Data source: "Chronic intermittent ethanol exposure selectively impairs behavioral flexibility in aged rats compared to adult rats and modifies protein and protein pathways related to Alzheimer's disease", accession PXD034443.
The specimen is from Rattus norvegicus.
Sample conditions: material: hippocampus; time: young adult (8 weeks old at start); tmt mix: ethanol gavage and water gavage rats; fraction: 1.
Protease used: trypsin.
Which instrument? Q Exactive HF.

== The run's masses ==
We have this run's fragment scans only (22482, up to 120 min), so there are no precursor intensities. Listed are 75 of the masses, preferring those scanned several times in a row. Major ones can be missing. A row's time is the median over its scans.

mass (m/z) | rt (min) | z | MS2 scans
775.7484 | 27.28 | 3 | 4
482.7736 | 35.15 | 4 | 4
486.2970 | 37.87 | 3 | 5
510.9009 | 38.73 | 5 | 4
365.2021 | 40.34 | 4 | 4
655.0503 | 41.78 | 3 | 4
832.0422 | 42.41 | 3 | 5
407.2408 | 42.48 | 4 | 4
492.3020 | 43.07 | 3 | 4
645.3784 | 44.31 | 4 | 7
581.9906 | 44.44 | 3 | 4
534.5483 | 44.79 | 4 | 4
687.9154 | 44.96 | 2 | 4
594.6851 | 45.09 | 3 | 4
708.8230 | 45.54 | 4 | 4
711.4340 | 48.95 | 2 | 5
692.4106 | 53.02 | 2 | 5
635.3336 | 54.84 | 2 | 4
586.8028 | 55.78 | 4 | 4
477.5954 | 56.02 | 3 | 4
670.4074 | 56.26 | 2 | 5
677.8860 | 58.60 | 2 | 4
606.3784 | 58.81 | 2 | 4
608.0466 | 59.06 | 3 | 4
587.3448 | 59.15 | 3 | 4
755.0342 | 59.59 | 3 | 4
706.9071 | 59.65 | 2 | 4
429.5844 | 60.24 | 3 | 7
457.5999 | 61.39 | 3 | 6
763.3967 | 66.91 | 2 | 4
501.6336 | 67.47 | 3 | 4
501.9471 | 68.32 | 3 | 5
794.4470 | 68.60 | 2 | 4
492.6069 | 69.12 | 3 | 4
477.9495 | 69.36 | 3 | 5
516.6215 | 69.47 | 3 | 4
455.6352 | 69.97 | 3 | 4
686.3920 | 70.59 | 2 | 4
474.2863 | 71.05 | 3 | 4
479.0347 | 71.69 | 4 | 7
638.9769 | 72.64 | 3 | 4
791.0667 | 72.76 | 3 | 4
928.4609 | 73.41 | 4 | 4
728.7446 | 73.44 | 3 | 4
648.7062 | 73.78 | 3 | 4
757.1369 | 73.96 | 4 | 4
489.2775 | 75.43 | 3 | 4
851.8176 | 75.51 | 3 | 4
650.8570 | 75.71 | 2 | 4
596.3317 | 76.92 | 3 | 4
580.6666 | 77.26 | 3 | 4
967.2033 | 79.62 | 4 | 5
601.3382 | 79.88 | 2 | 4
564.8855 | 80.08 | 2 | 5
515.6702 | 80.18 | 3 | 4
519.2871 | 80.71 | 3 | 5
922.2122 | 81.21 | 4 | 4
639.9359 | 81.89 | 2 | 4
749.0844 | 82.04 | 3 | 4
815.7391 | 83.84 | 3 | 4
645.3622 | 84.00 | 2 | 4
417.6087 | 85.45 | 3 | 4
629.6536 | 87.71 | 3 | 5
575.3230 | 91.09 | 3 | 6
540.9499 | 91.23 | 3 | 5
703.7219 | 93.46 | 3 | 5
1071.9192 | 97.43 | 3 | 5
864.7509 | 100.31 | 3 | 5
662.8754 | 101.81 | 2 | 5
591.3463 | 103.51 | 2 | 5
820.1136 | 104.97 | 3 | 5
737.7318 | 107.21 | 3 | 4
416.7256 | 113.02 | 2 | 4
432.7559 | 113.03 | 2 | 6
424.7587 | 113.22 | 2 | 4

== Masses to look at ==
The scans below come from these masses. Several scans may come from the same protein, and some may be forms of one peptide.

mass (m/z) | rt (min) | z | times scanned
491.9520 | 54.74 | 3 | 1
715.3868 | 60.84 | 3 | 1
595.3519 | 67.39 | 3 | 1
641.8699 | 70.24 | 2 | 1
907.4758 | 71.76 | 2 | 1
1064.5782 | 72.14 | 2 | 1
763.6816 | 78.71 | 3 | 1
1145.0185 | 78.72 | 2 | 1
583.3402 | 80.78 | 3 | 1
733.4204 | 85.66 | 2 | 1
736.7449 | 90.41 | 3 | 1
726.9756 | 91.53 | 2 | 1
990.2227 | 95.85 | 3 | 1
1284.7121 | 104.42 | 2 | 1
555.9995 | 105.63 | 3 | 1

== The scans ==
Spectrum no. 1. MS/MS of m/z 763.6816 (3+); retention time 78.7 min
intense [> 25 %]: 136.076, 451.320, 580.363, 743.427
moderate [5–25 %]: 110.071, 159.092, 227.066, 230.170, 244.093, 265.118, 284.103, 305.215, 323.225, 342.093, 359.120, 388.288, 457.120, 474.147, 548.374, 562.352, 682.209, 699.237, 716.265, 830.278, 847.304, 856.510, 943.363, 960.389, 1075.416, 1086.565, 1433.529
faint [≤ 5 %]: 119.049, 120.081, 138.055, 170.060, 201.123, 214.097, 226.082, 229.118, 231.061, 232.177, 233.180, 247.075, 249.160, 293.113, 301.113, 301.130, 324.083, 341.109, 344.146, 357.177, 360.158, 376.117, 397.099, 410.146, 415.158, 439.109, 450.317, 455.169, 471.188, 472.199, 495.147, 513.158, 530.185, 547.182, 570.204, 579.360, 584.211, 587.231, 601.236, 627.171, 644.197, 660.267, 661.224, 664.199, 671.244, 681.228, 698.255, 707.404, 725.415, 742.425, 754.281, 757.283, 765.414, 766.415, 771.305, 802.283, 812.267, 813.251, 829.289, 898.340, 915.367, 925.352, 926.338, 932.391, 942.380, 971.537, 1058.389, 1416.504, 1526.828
Proposed sequence: WNGNEDMIDQDDLYEK[+304.2071], 0.99
Peak annotations: 451.320 is y(1) | 580.363 is y(2) | 743.427 is y(3) | 856.510 is y(4) | 971.537 is y(5) | 1086.565 is y(6) | 301.130 is b(2) | 472.199 is b(4) | 601.236 is b(5) | 716.265 is b(6) | 847.304 is b(7) | 960.389 is b(8) | 1075.416 is b(9) | 1433.529 is b(12) | 562.352 is y(2)-H2O | 725.415 is y(3)-H2O | 284.103 is b(2)-NH3 | 455.169 is b(4)-NH3 | 584.211 is b(5)-NH3 | 698.255 is b(6)-H2O | 699.237 is b(6)-NH3 | 829.289 is b(7)-H2O | 830.278 is b(7)-NH3 | 942.380 is b(8)-H2O | 943.363 is b(8)-NH3 | 1058.389 is b(9)-NH3 | 1416.504 is b(12)-NH3 | 932.391 is a(8) | 201.123 is internal ID-CO | 226.082 is internal NE-H2O | 229.118 is internal ID | 231.061 is internal DD | 244.093 is internal NE | 247.075 is internal DM | 265.118 is internal YE-CO | 293.113 is internal YE | 301.113 is internal GNE | 341.109 is internal NED-H2O | 344.146 is internal DDL | 357.177 is internal IDQ | 359.120 is internal NED | 360.158 is internal DMI | 376.117 is internal EDM | 415.158 is internal NGNE | 474.147 is internal DQDD | 136.076 is imm(Y) | 159.092 is imm(W) | 305.215 is tag ion

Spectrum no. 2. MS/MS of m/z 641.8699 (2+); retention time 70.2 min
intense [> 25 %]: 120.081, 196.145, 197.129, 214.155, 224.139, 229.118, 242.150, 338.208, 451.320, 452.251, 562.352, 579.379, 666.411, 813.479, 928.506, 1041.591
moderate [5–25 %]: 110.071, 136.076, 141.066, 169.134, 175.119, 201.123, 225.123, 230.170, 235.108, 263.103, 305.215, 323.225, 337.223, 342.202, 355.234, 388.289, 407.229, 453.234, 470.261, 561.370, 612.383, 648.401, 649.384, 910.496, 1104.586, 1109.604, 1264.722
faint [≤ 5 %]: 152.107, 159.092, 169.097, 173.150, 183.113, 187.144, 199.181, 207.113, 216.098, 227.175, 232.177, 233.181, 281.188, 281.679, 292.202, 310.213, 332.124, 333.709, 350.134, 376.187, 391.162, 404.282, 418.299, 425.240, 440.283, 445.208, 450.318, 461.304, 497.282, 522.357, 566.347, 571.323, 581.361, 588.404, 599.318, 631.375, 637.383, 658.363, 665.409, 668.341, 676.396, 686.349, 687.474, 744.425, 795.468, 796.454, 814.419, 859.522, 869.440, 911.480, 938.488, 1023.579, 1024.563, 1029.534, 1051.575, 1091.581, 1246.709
Proposed sequence: QLLDFSQK[+304.2071], 0.99
Peak annotations: 451.320 is y(1) | 579.379 is y(2) | 666.411 is y(3) | 813.479 is y(4) | 928.506 is y(5) | 1041.591 is y(6) | 242.150 is b(2) | 355.234 is b(3) | 470.261 is b(4) | 561.370 is y(2)-H2O | 562.352 is y(2)-NH3 | 648.401 is y(3)-H2O | 649.384 is y(3)-NH3 | 795.468 is y(4)-H2O | 796.454 is y(4)-NH3 | 910.496 is y(5)-H2O | 911.480 is y(5)-NH3 | 1023.579 is y(6)-H2O | 1024.563 is y(6)-NH3 | 224.139 is b(2)-H2O | 225.123 is b(2)-NH3 | 337.223 is b(3)-H2O | 338.208 is b(3)-NH3 | 452.251 is b(4)-H2O | 453.234 is b(4)-NH3 | 599.318 is b(5)-H2O | 686.349 is b(6)-H2O | 214.155 is a(2) | 199.181 is internal LL-CO | 201.123 is internal LD-CO | 207.113 is internal FS-CO | 216.098 is internal SQ | 227.175 is internal LL | 229.118 is internal LD | 235.108 is internal FS | 263.103 is internal DF | 332.124 is internal DFS-H2O | 342.202 is internal LLD | 350.134 is internal DFS | 376.187 is internal LDF | 120.081 is imm(F) | 305.215 is tag ion

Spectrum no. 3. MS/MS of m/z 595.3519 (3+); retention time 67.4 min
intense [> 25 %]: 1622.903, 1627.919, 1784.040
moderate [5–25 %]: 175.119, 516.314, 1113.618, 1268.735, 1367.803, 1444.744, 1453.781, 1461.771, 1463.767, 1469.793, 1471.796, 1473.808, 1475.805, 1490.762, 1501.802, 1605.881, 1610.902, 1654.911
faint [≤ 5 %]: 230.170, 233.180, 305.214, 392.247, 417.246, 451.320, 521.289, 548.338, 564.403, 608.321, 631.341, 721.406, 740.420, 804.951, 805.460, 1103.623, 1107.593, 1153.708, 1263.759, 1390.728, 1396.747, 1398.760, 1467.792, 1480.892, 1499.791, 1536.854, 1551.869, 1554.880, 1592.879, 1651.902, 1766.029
Proposed sequence: [+304.2071]-SESLK[+304.2071]DVLER, 0.99
Peak annotations: 175.119 is y(1) | 417.246 is y(3) | 516.314 is y(4) | 631.341 is y(5) | 1263.759 is y(8) | 392.247 is b(1) | 521.289 is b(2) | 608.321 is b(3) | 721.406 is b(4) | 1153.708 is b(5) | 1268.735 is b(6) | 1367.803 is b(7) | 1480.892 is b(8) | 1784.040 is precursor | 305.214 is tag ion

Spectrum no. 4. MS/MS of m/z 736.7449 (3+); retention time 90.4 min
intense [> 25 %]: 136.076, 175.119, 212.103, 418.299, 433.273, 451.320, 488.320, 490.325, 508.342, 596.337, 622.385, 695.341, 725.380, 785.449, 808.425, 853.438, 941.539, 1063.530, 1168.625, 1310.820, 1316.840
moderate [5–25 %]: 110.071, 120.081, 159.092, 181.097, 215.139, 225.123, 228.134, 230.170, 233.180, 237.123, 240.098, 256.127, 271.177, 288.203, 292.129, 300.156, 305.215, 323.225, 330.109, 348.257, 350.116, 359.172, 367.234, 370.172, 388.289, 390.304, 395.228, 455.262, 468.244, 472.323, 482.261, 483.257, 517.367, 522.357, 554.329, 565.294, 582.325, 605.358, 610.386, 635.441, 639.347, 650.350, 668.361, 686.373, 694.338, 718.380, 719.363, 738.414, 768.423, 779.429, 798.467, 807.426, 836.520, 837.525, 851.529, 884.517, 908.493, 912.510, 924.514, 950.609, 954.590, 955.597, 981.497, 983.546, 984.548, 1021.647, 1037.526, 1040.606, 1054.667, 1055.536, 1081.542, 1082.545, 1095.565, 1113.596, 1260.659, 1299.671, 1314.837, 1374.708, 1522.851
Proposed sequence: ELGLSSVPASGGLVGVYNGK[+304.2071], 0.99
Peak annotations: 451.320 is y(1) | 508.342 is y(2) | 622.385 is y(3) | 785.449 is y(4) | 884.517 is y(5) | 941.539 is y(6) | 1040.606 is y(7) | 1522.851 is y(13) | 983.546 is y(18)++ | 300.156 is b(3) | 686.373 is b(7) | 1055.536 is b(12) | 1168.625 is b(13) | 605.358 is y(3)-NH3 | 768.423 is y(4)-NH3 | 924.514 is y(6)-NH3 | 225.123 is b(2)-H2O | 395.228 is b(4)-H2O | 482.261 is b(5)-H2O | 668.361 is b(7)-H2O | 1037.526 is b(12)-H2O | 215.139 is a(2) | 228.134 is internal GGL | 370.172 is internal PASGG | 483.257 is internal PASGGL | 136.076 is imm(Y) | 305.215 is tag ion

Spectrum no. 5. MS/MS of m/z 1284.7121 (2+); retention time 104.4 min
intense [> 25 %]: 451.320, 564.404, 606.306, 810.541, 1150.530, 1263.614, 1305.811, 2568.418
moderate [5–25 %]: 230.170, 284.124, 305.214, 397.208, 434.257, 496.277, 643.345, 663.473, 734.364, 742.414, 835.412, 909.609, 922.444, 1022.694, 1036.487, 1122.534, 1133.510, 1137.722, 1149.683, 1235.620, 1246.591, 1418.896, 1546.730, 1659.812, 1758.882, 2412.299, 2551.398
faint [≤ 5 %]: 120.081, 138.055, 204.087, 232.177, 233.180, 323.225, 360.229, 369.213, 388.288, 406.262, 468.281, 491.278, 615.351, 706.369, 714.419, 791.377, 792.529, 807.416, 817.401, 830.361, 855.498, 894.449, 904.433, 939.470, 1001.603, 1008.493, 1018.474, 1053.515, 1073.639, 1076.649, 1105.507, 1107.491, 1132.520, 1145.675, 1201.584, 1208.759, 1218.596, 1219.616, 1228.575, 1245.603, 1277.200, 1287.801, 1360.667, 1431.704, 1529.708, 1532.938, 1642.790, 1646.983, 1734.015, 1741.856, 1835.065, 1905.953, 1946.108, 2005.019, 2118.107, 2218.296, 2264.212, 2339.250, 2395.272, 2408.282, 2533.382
Proposed sequence: [+304.2071]-EGDQTSNNIPADIVFVLK[+304.2071], 0.99
Peak annotations: 451.320 is y(1) | 564.404 is y(2) | 663.473 is y(3) | 810.541 is y(4) | 909.609 is y(5) | 1022.694 is y(6) | 1137.722 is y(7) | 1208.759 is y(8) | 1305.811 is y(9) | 1418.896 is y(10) | 1532.938 is y(11) | 1646.983 is y(12) | 1734.015 is y(13) | 1835.065 is y(14) | 434.257 is b(1) | 491.278 is b(2) | 606.306 is b(3) | 734.364 is b(4) | 835.412 is b(5) | 922.444 is b(6) | 1036.487 is b(7) | 1150.530 is b(8) | 1263.614 is b(9) | 1360.667 is b(10) | 1431.704 is b(11) | 1546.730 is b(12) | 1659.812 is b(13) | 1758.882 is b(14) | 1905.953 is b(15) | 2005.019 is b(16) | 2118.107 is b(17) | 792.529 is y(4)-H2O | 1287.801 is y(9)-H2O | 1946.108 is y(15)-NH3 | 817.401 is b(5)-H2O | 904.433 is b(6)-H2O | 1018.474 is b(7)-H2O | 1132.520 is b(8)-H2O | 1133.510 is b(8)-NH3 | 1245.603 is b(9)-H2O | 1246.591 is b(9)-NH3 | 1529.708 is b(12)-NH3 | 1642.790 is b(13)-NH3 | 1741.856 is b(14)-NH3 | 406.262 is a(1) | 706.369 is a(4) | 807.416 is a(5) | 894.449 is a(6) | 1008.493 is a(7) | 1122.534 is a(8) | 1235.620 is a(9) | 2568.418 is precursor | 284.124 is internal PAD | 360.229 is internal IVF | 397.208 is internal IPAD | 496.277 is internal PADIV | 643.345 is internal PADIVF | 120.081 is imm(F) | 305.214 is tag ion

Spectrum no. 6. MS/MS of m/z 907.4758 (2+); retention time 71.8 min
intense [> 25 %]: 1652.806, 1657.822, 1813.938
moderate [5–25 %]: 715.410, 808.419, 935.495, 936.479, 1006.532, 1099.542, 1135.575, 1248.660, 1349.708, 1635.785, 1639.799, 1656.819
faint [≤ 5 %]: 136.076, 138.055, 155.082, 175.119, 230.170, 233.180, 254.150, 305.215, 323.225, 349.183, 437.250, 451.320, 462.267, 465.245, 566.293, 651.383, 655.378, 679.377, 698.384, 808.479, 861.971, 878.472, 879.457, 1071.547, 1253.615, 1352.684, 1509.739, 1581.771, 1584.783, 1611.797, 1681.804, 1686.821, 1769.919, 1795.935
Proposed sequence: [+304.2071]-C[+57.0215]TIEAGYPGVLSSR, 0.99
Peak annotations: 175.119 is y(1) | 349.183 is y(3) | 462.267 is y(4) | 715.410 is y(7) | 878.472 is y(8) | 935.495 is y(9) | 1006.532 is y(10) | 1135.575 is y(11) | 1248.660 is y(12) | 1349.708 is y(13) | 465.245 is b(1) | 566.293 is b(2) | 679.377 is b(3) | 808.419 is b(4) | 879.457 is b(5) | 936.479 is b(6) | 1099.542 is b(7) | 1253.615 is b(9) | 1352.684 is b(10) | 698.384 is y(7)-NH3 | 437.250 is a(1) | 651.383 is a(3) | 1071.547 is a(7) | 1813.938 is precursor | 254.150 is internal PGV | 136.076 is imm(Y) | 305.215 is tag ion

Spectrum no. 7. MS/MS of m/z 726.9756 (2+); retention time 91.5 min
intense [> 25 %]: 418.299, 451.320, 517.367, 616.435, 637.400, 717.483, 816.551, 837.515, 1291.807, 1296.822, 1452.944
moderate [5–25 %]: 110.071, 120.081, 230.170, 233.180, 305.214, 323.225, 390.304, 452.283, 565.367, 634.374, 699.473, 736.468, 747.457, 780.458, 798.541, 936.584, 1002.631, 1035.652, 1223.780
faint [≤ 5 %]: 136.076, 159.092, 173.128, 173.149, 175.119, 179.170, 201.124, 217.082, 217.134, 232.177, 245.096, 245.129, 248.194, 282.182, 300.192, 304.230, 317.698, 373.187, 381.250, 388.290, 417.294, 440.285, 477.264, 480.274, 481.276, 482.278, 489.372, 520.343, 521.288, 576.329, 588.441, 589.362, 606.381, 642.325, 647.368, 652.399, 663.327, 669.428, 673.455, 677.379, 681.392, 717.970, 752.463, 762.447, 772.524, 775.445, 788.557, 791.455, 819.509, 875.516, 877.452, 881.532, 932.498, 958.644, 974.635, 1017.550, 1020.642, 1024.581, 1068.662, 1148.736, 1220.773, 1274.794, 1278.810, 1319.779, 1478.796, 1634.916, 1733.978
Proposed sequence: [+304.2071]-IVVTVWK[+304.2071], 0.99
Peak annotations: 451.320 is y(1) | 637.400 is y(2) | 736.468 is y(3) | 837.515 is y(4) | 936.584 is y(5) | 1035.652 is y(6) | 418.299 is b(1) | 517.367 is b(2) | 616.435 is b(3) | 717.483 is b(4) | 816.551 is b(5) | 1002.631 is b(6) | 819.509 is y(4)-H2O | 699.473 is b(4)-H2O | 798.541 is b(5)-H2O | 390.304 is a(1) | 489.372 is a(2) | 588.441 is a(3) | 788.557 is a(5) | 974.635 is a(6) | 717.970 is precursor-H2O++ | 1452.944 is precursor | 173.128 is internal VT-CO | 201.124 is internal VT | 282.182 is internal VVT-H2O | 300.192 is internal VVT | 159.092 is imm(W) | 305.214 is tag ion

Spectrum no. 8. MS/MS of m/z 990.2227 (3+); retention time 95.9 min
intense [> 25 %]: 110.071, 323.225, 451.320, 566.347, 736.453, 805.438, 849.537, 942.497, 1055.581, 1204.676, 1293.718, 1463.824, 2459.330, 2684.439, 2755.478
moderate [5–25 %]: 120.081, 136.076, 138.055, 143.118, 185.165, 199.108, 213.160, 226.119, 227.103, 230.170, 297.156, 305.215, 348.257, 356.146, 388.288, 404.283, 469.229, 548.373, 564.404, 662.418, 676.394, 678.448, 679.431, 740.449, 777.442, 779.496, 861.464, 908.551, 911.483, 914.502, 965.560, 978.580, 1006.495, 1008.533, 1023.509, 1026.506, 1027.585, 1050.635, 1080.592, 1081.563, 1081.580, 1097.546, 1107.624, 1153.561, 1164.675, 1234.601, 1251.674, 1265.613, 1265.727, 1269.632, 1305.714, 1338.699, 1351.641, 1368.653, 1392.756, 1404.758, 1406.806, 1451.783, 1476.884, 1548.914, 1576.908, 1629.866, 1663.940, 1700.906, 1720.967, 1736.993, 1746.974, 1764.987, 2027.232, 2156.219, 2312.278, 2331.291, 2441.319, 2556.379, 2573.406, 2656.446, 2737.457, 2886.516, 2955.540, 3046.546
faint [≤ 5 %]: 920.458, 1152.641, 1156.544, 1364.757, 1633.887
Proposed sequence: none found

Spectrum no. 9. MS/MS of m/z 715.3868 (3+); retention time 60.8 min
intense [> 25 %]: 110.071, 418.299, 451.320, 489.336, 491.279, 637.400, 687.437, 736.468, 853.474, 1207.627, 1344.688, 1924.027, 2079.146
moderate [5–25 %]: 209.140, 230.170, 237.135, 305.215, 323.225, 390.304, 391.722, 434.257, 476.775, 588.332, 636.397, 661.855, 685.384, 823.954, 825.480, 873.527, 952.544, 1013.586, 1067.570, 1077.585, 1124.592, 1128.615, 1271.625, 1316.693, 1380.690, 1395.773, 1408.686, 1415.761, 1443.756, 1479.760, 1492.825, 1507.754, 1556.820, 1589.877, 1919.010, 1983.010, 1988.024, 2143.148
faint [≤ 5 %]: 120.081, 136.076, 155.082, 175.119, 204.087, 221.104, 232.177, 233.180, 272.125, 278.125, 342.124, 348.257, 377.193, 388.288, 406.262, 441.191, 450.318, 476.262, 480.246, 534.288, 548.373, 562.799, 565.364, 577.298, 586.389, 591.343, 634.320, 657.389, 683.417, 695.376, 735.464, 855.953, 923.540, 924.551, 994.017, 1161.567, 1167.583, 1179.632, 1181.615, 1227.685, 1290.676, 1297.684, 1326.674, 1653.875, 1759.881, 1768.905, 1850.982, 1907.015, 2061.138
Proposed sequence: [+304.2071]-EGPPPAVDGM[+15.9949]HVWK[+304.2071], 0.99
Peak annotations: 451.320 is y(1) | 637.400 is y(2) | 736.468 is y(3) | 873.527 is y(4) | 1077.585 is y(6) | 1556.820 is y(11) | 1653.875 is y(12) | 855.953 is y(13)++ | 434.257 is b(1) | 491.279 is b(2) | 588.332 is b(3) | 685.384 is b(4) | 853.474 is b(6) | 952.544 is b(7) | 1067.570 is b(8) | 1124.592 is b(9) | 1271.625 is b(10) | 1408.686 is b(11) | 1507.754 is b(12) | 1013.586 is y(6)-CH4SO | 1128.615 is y(7)-CH4SO | 1227.685 is y(8)-CH4SO | 1395.773 is y(10)-CH4SO | 1492.825 is y(11)-CH4SO | 1589.877 is y(12)-CH4SO | 823.954 is y(13)-CH4SO++ | 1207.627 is b(10)-CH4SO | 1344.688 is b(11)-CH4SO | 1443.756 is b(12)-CH4SO | 406.262 is a(1) | 657.389 is a(4) | 825.480 is a(6) | 924.551 is a(7) | 1380.690 is a(11) | 1479.760 is a(12) | 155.082 is internal GP | 209.140 is internal HV-CO | 237.135 is internal HV | 272.125 is internal VDG | 342.124 is internal GM[+15.9949]H | 441.191 is internal GM[+15.9949]HV | 480.246 is internal PPAVD | 577.298 is internal PPPAVD | 110.071 is imm(H) | 305.215 is tag ion

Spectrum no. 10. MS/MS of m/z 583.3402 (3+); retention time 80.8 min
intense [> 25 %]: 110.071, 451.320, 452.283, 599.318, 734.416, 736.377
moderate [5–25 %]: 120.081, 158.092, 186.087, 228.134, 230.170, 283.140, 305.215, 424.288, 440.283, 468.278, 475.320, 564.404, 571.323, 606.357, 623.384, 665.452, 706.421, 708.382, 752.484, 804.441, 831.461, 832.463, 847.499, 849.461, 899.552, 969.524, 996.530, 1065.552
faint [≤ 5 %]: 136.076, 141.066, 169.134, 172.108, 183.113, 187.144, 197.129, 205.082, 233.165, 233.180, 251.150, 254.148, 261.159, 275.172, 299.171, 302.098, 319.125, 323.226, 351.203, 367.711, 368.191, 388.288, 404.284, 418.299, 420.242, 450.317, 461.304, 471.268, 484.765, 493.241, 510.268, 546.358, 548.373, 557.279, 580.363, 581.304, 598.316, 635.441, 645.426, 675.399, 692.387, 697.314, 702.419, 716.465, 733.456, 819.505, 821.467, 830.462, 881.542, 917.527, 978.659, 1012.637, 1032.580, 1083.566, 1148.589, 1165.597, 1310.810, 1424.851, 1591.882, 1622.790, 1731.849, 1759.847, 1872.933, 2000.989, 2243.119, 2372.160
Proposed sequence: [+304.2071]-YMHLFSTIK[+304.2071], 0.99
Peak annotations: 451.320 is y(1) | 564.404 is y(2) | 665.452 is y(3) | 752.484 is y(4) | 899.552 is y(5) | 1012.637 is y(6) | 468.278 is b(1) | 599.318 is b(2) | 736.377 is b(3) | 849.461 is b(4) | 996.530 is b(5) | 1083.566 is b(6) | 881.542 is y(5)-H2O | 581.304 is b(2)-H2O | 1065.552 is b(6)-H2O | 440.283 is a(1) | 571.323 is a(2) | 708.382 is a(3) | 821.467 is a(4) | 233.165 is internal LF-CO | 251.150 is internal HL | 261.159 is internal LF | 110.071 is imm(H) | 120.081 is imm(F) | 136.076 is imm(Y) | 305.215 is tag ion

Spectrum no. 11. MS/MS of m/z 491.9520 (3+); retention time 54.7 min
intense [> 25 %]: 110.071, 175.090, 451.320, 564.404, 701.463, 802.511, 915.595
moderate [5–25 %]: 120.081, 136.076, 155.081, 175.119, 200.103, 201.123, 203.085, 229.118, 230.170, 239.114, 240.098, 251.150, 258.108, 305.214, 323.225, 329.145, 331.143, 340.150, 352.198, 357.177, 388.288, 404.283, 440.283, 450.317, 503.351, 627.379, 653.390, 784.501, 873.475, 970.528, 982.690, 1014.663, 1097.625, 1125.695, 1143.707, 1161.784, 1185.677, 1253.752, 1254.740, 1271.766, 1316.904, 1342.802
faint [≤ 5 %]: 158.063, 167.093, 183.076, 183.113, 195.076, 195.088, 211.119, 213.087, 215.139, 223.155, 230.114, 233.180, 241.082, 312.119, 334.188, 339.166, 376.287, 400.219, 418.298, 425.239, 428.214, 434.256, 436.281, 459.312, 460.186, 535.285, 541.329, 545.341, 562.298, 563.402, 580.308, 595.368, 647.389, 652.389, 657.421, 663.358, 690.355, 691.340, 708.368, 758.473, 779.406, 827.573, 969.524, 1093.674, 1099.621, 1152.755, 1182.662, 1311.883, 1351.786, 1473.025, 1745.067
Proposed sequence: MAQEVLTHLK[+304.2071], 0.99
Peak annotations: 451.320 is y(1) | 564.404 is y(2) | 701.463 is y(3) | 802.511 is y(4) | 915.595 is y(5) | 1014.663 is y(6) | 1143.707 is y(7) | 1271.766 is y(8) | 1342.802 is y(9) | 203.085 is b(2) | 331.143 is b(3) | 460.186 is b(4) | 784.501 is y(4)-H2O | 1125.695 is y(7)-H2O | 1253.752 is y(8)-H2O | 1254.740 is y(8)-NH3 | 627.379 is y(8)-H2O++ | 175.090 is a(2) | 200.103 is internal AQ | 201.123 is internal EV-CO | 211.119 is internal TH-CO | 215.139 is internal LT | 223.155 is internal HL-CO | 229.118 is internal EV | 230.114 is internal QE-CO | 239.114 is internal TH | 240.098 is internal QE-H2O | 251.150 is internal HL | 258.108 is internal QE | 329.145 is internal AQE | 334.188 is internal LTH-H2O | 339.166 is internal QEV-H2O | 352.198 is internal LTH | 357.177 is internal QEV | 428.214 is internal AQEV | 110.071 is imm(H) | 305.214 is tag ion

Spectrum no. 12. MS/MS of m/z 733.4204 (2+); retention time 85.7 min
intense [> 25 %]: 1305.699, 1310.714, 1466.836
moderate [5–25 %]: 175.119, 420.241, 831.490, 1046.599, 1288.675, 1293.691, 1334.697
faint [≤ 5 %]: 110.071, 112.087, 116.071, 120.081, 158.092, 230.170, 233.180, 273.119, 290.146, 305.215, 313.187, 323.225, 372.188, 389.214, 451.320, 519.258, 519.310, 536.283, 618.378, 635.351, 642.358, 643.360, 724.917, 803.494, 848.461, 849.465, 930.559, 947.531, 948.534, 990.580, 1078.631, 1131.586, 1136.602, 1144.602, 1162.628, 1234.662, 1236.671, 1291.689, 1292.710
Proposed sequence: [+304.2071]-DVVNVVFVDR, 0.99
Peak annotations: 175.119 is y(1) | 290.146 is y(2) | 389.214 is y(3) | 536.283 is y(4) | 635.351 is y(5) | 848.461 is y(7) | 947.531 is y(8) | 1046.599 is y(9) | 420.241 is b(1) | 519.310 is b(2) | 618.378 is b(3) | 831.490 is b(5) | 930.559 is b(6) | 158.092 is y(1)-NH3 | 273.119 is y(2)-NH3 | 372.188 is y(3)-NH3 | 519.258 is y(4)-NH3 | 803.494 is a(5) | 313.187 is internal VVN | 112.087 is imm(R-NH3) | 120.081 is imm(F) | 305.215 is tag ion

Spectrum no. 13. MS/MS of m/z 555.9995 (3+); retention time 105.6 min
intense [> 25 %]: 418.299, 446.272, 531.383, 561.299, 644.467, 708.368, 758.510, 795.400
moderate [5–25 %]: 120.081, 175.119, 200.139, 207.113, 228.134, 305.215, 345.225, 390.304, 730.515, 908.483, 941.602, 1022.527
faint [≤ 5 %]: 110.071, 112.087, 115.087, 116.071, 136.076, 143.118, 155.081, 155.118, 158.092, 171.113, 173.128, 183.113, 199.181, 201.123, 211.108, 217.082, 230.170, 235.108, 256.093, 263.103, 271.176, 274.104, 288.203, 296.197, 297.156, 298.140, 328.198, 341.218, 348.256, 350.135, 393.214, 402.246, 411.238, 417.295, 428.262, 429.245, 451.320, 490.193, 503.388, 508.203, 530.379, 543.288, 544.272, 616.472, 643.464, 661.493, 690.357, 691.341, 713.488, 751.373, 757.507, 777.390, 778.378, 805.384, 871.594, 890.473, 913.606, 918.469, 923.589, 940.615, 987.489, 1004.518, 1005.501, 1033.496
Proposed sequence: [+304.2071]-LLLNLSFDTGLR, 0.99
Peak annotations: 175.119 is y(1) | 288.203 is y(2) | 345.225 is y(3) | 446.272 is y(4) | 561.299 is y(5) | 708.368 is y(6) | 795.400 is y(7) | 908.483 is y(8) | 1022.527 is y(9) | 418.299 is b(1) | 531.383 is b(2) | 644.467 is b(3) | 758.510 is b(4) | 871.594 is b(5) | 158.092 is y(1)-NH3 | 271.176 is y(2)-NH3 | 328.198 is y(3)-NH3 | 428.262 is y(4)-H2O | 429.245 is y(4)-NH3 | 543.288 is y(5)-H2O | 544.272 is y(5)-NH3 | 690.357 is y(6)-H2O | 691.341 is y(6)-NH3 | 777.390 is y(7)-H2O | 778.378 is y(7)-NH3 | 890.473 is y(8)-H2O | 1004.518 is y(9)-H2O | 1005.501 is y(9)-NH3 | 940.615 is b(6)-H2O | 941.602 is b(6)-NH3 | 390.304 is a(1) | 503.388 is a(2) | 616.472 is a(3) | 730.515 is a(4) | 143.118 is internal GL-CO | 171.113 is internal GL | 173.128 is internal LS-CO | 183.113 is internal LS-H2O | 200.139 is internal LN-CO | 201.123 is internal LS | 207.113 is internal SF-CO | 217.082 is internal DT | 228.134 is internal LN | 235.108 is internal SF | 256.093 is internal DTG-H2O | 263.103 is internal FD | 274.104 is internal DTG | 341.218 is internal LLN | 350.135 is internal SFD | 112.087 is imm(R-NH3) | 120.081 is imm(F) | 305.215 is tag ion

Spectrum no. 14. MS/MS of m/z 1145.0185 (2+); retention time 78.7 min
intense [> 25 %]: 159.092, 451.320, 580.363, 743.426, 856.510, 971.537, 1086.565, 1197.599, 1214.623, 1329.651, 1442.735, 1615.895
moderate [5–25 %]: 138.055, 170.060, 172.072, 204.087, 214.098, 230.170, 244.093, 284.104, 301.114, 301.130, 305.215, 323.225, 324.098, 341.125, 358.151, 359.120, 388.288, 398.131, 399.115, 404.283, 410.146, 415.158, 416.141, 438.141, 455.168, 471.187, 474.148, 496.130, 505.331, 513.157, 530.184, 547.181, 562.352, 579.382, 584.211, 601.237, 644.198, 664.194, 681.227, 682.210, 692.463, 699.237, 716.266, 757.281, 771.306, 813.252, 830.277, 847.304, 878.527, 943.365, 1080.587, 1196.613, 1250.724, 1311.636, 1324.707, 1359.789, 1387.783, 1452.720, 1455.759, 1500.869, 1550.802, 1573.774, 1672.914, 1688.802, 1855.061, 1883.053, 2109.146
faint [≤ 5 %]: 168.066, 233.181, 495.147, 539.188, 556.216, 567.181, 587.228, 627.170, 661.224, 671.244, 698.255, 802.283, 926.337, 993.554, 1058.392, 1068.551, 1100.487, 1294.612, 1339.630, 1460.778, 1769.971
Same neutral mass as scan 1, in a different charge state and at about the same time. Shared peaks include scan 1's b(6), b(7), y(1), y(2), y(3), y(4), y(5) and y(6).
Proposed sequence: WNGNEDMIDQDDLYEK[+304.2071], 0.99
Peak annotations: 451.320 is y(1) | 580.363 is y(2) | 743.426 is y(3) | 856.510 is y(4) | 971.537 is y(5) | 1086.565 is y(6) | 1214.623 is y(7) | 1329.651 is y(8) | 1442.735 is y(9) | 1573.774 is y(10) | 1688.802 is y(11) | 301.130 is b(2) | 358.151 is b(3) | 601.237 is b(5) | 716.266 is b(6) | 847.304 is b(7) | 562.352 is y(2)-H2O | 1068.551 is y(6)-H2O | 1196.613 is y(7)-H2O | 1197.599 is y(7)-NH3 | 1311.636 is y(8)-H2O | 284.104 is b(2)-NH3 | 341.125 is b(3)-NH3 | 455.168 is b(4)-NH3 | 584.211 is b(5)-NH3 | 698.255 is b(6)-H2O | 699.237 is b(6)-NH3 | 830.277 is b(7)-NH3 | 943.365 is b(8)-NH3 | 1058.392 is b(9)-NH3 | 172.072 is internal NG | 244.093 is internal NE | 301.114 is internal GNE | 359.120 is internal NED | 415.158 is internal NGNE | 416.141 is internal GNED | 474.148 is internal DQDD | 159.092 is imm(W) | 305.215 is tag ion

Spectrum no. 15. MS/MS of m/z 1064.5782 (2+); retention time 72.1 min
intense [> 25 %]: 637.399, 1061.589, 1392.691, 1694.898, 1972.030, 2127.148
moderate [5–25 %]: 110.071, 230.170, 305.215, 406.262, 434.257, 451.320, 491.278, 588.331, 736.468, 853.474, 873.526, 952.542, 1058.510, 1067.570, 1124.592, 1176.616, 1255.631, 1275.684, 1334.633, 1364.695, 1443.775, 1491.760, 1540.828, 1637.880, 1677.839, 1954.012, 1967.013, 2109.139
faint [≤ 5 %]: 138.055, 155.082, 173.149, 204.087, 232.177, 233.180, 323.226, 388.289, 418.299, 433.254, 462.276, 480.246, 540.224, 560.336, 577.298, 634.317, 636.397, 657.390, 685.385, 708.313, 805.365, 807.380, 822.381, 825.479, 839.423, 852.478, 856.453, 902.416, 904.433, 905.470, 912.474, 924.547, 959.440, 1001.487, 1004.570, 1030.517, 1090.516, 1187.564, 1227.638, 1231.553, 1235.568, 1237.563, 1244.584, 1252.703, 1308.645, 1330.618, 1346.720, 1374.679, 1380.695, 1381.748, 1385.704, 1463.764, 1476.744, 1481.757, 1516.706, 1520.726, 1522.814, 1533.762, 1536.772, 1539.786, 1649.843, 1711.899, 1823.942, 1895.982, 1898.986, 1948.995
Against scan 9, the neutral mass is about 16.00 Da lighter. The peaks in common include scan 9's b(6), b(7), b(8), b(9), y(1), y(2), y(3) and y(4). Moved by the same mass: that scan's b(10) to 1255.631, b(11) to 1392.691, b(12) to 1491.760, y(6) to 1061.589, y(11) to 1540.828.
Proposed sequence: [+304.2071]-EGPPPAVDGMHVWK[+304.2071], 0.99
Peak annotations: 451.320 is y(1) | 637.399 is y(2) | 736.468 is y(3) | 873.526 is y(4) | 1004.570 is y(5) | 1061.589 is y(6) | 1176.616 is y(7) | 1275.684 is y(8) | 1346.720 is y(9) | 1443.775 is y(10) | 1540.828 is y(11) | 1637.880 is y(12) | 1694.898 is y(13) | 434.257 is b(1) | 491.278 is b(2) | 588.331 is b(3) | 685.385 is b(4) | 853.474 is b(6) | 952.542 is b(7) | 1067.570 is b(8) | 1124.592 is b(9) | 1255.631 is b(10) | 1392.691 is b(11) | 1491.760 is b(12) | 1677.839 is b(13) | 839.423 is b(13)++ | 1522.814 is y(11)-H2O | 1374.679 is b(11)-H2O | 406.262 is a(1) | 560.336 is a(3) | 657.390 is a(4) | 825.479 is a(6) | 924.547 is a(7) | 1227.638 is a(10) | 1364.695 is a(11) | 1463.764 is a(12) | 1649.843 is a(13) | 155.082 is internal GP | 480.246 is internal PPAVD | 577.298 is internal PPPAVD | 110.071 is imm(H) | 305.215 is tag ion

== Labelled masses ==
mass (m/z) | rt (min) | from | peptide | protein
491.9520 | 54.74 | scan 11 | MAQEVLTHLK[+304.2071] | Xpo1
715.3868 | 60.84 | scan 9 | [+304.2071]-EGPPPAVDGM[+15.9949]HVWK[+304.2071] | Pcyox1
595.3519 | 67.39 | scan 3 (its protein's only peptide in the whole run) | [+304.2071]-SESLK[+304.2071]DVLER | Bpgm (rests on one peptide)
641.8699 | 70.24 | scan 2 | QLLDFSQK[+304.2071] | Xpo1
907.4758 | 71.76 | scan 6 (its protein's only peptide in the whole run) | [+304.2071]-C[+57.0215]TIEAGYPGVLSSR | Rlbp1 (rests on one peptide)
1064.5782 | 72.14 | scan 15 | [+304.2071]-EGPPPAVDGMHVWK[+304.2071] | Pcyox1
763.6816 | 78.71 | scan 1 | WNGNEDMIDQDDLYEK[+304.2071] | Pcyox1
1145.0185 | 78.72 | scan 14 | WNGNEDMIDQDDLYEK[+304.2071] | Pcyox1
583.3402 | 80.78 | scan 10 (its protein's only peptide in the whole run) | [+304.2071]-YMHLFSTIK[+304.2071] | Cntfr (rests on one peptide)
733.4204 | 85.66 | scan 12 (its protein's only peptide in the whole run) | [+304.2071]-DVVNVVFVDR | Fdx2 (rests on one peptide)
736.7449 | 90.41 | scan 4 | ELGLSSVPASGGLVGVYNGK[+304.2071] | Pcyox1
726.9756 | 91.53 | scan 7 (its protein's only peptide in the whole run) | [+304.2071]-IVVTVWK[+304.2071] | Trappc14 (rests on one peptide)
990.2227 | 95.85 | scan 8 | unknown | -
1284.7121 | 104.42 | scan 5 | [+304.2071]-EGDQTSNNIPADIVFVLK[+304.2071] | DnaJ (Hsp40) homolog, subfamily B, member 1 (Predicted), isoform CRA_a (A6IYD8)
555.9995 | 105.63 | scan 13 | [+304.2071]-LLLNLSFDTGLR | Kifap3

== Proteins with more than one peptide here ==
- Scans 1, 4, 9, 14 and 15: 3 peptides of Prenylcysteine oxidase 1 (Pcyox1, Q99ML5). These scans cover residues 105-124, 392-405 and 484-499 of its 504 residues.
- Scans 2 and 11: 2 peptides of Exportin-1 (Xpo1, Q80U96). These scans cover residues 15-22 and 45-54 of its 1071 residues.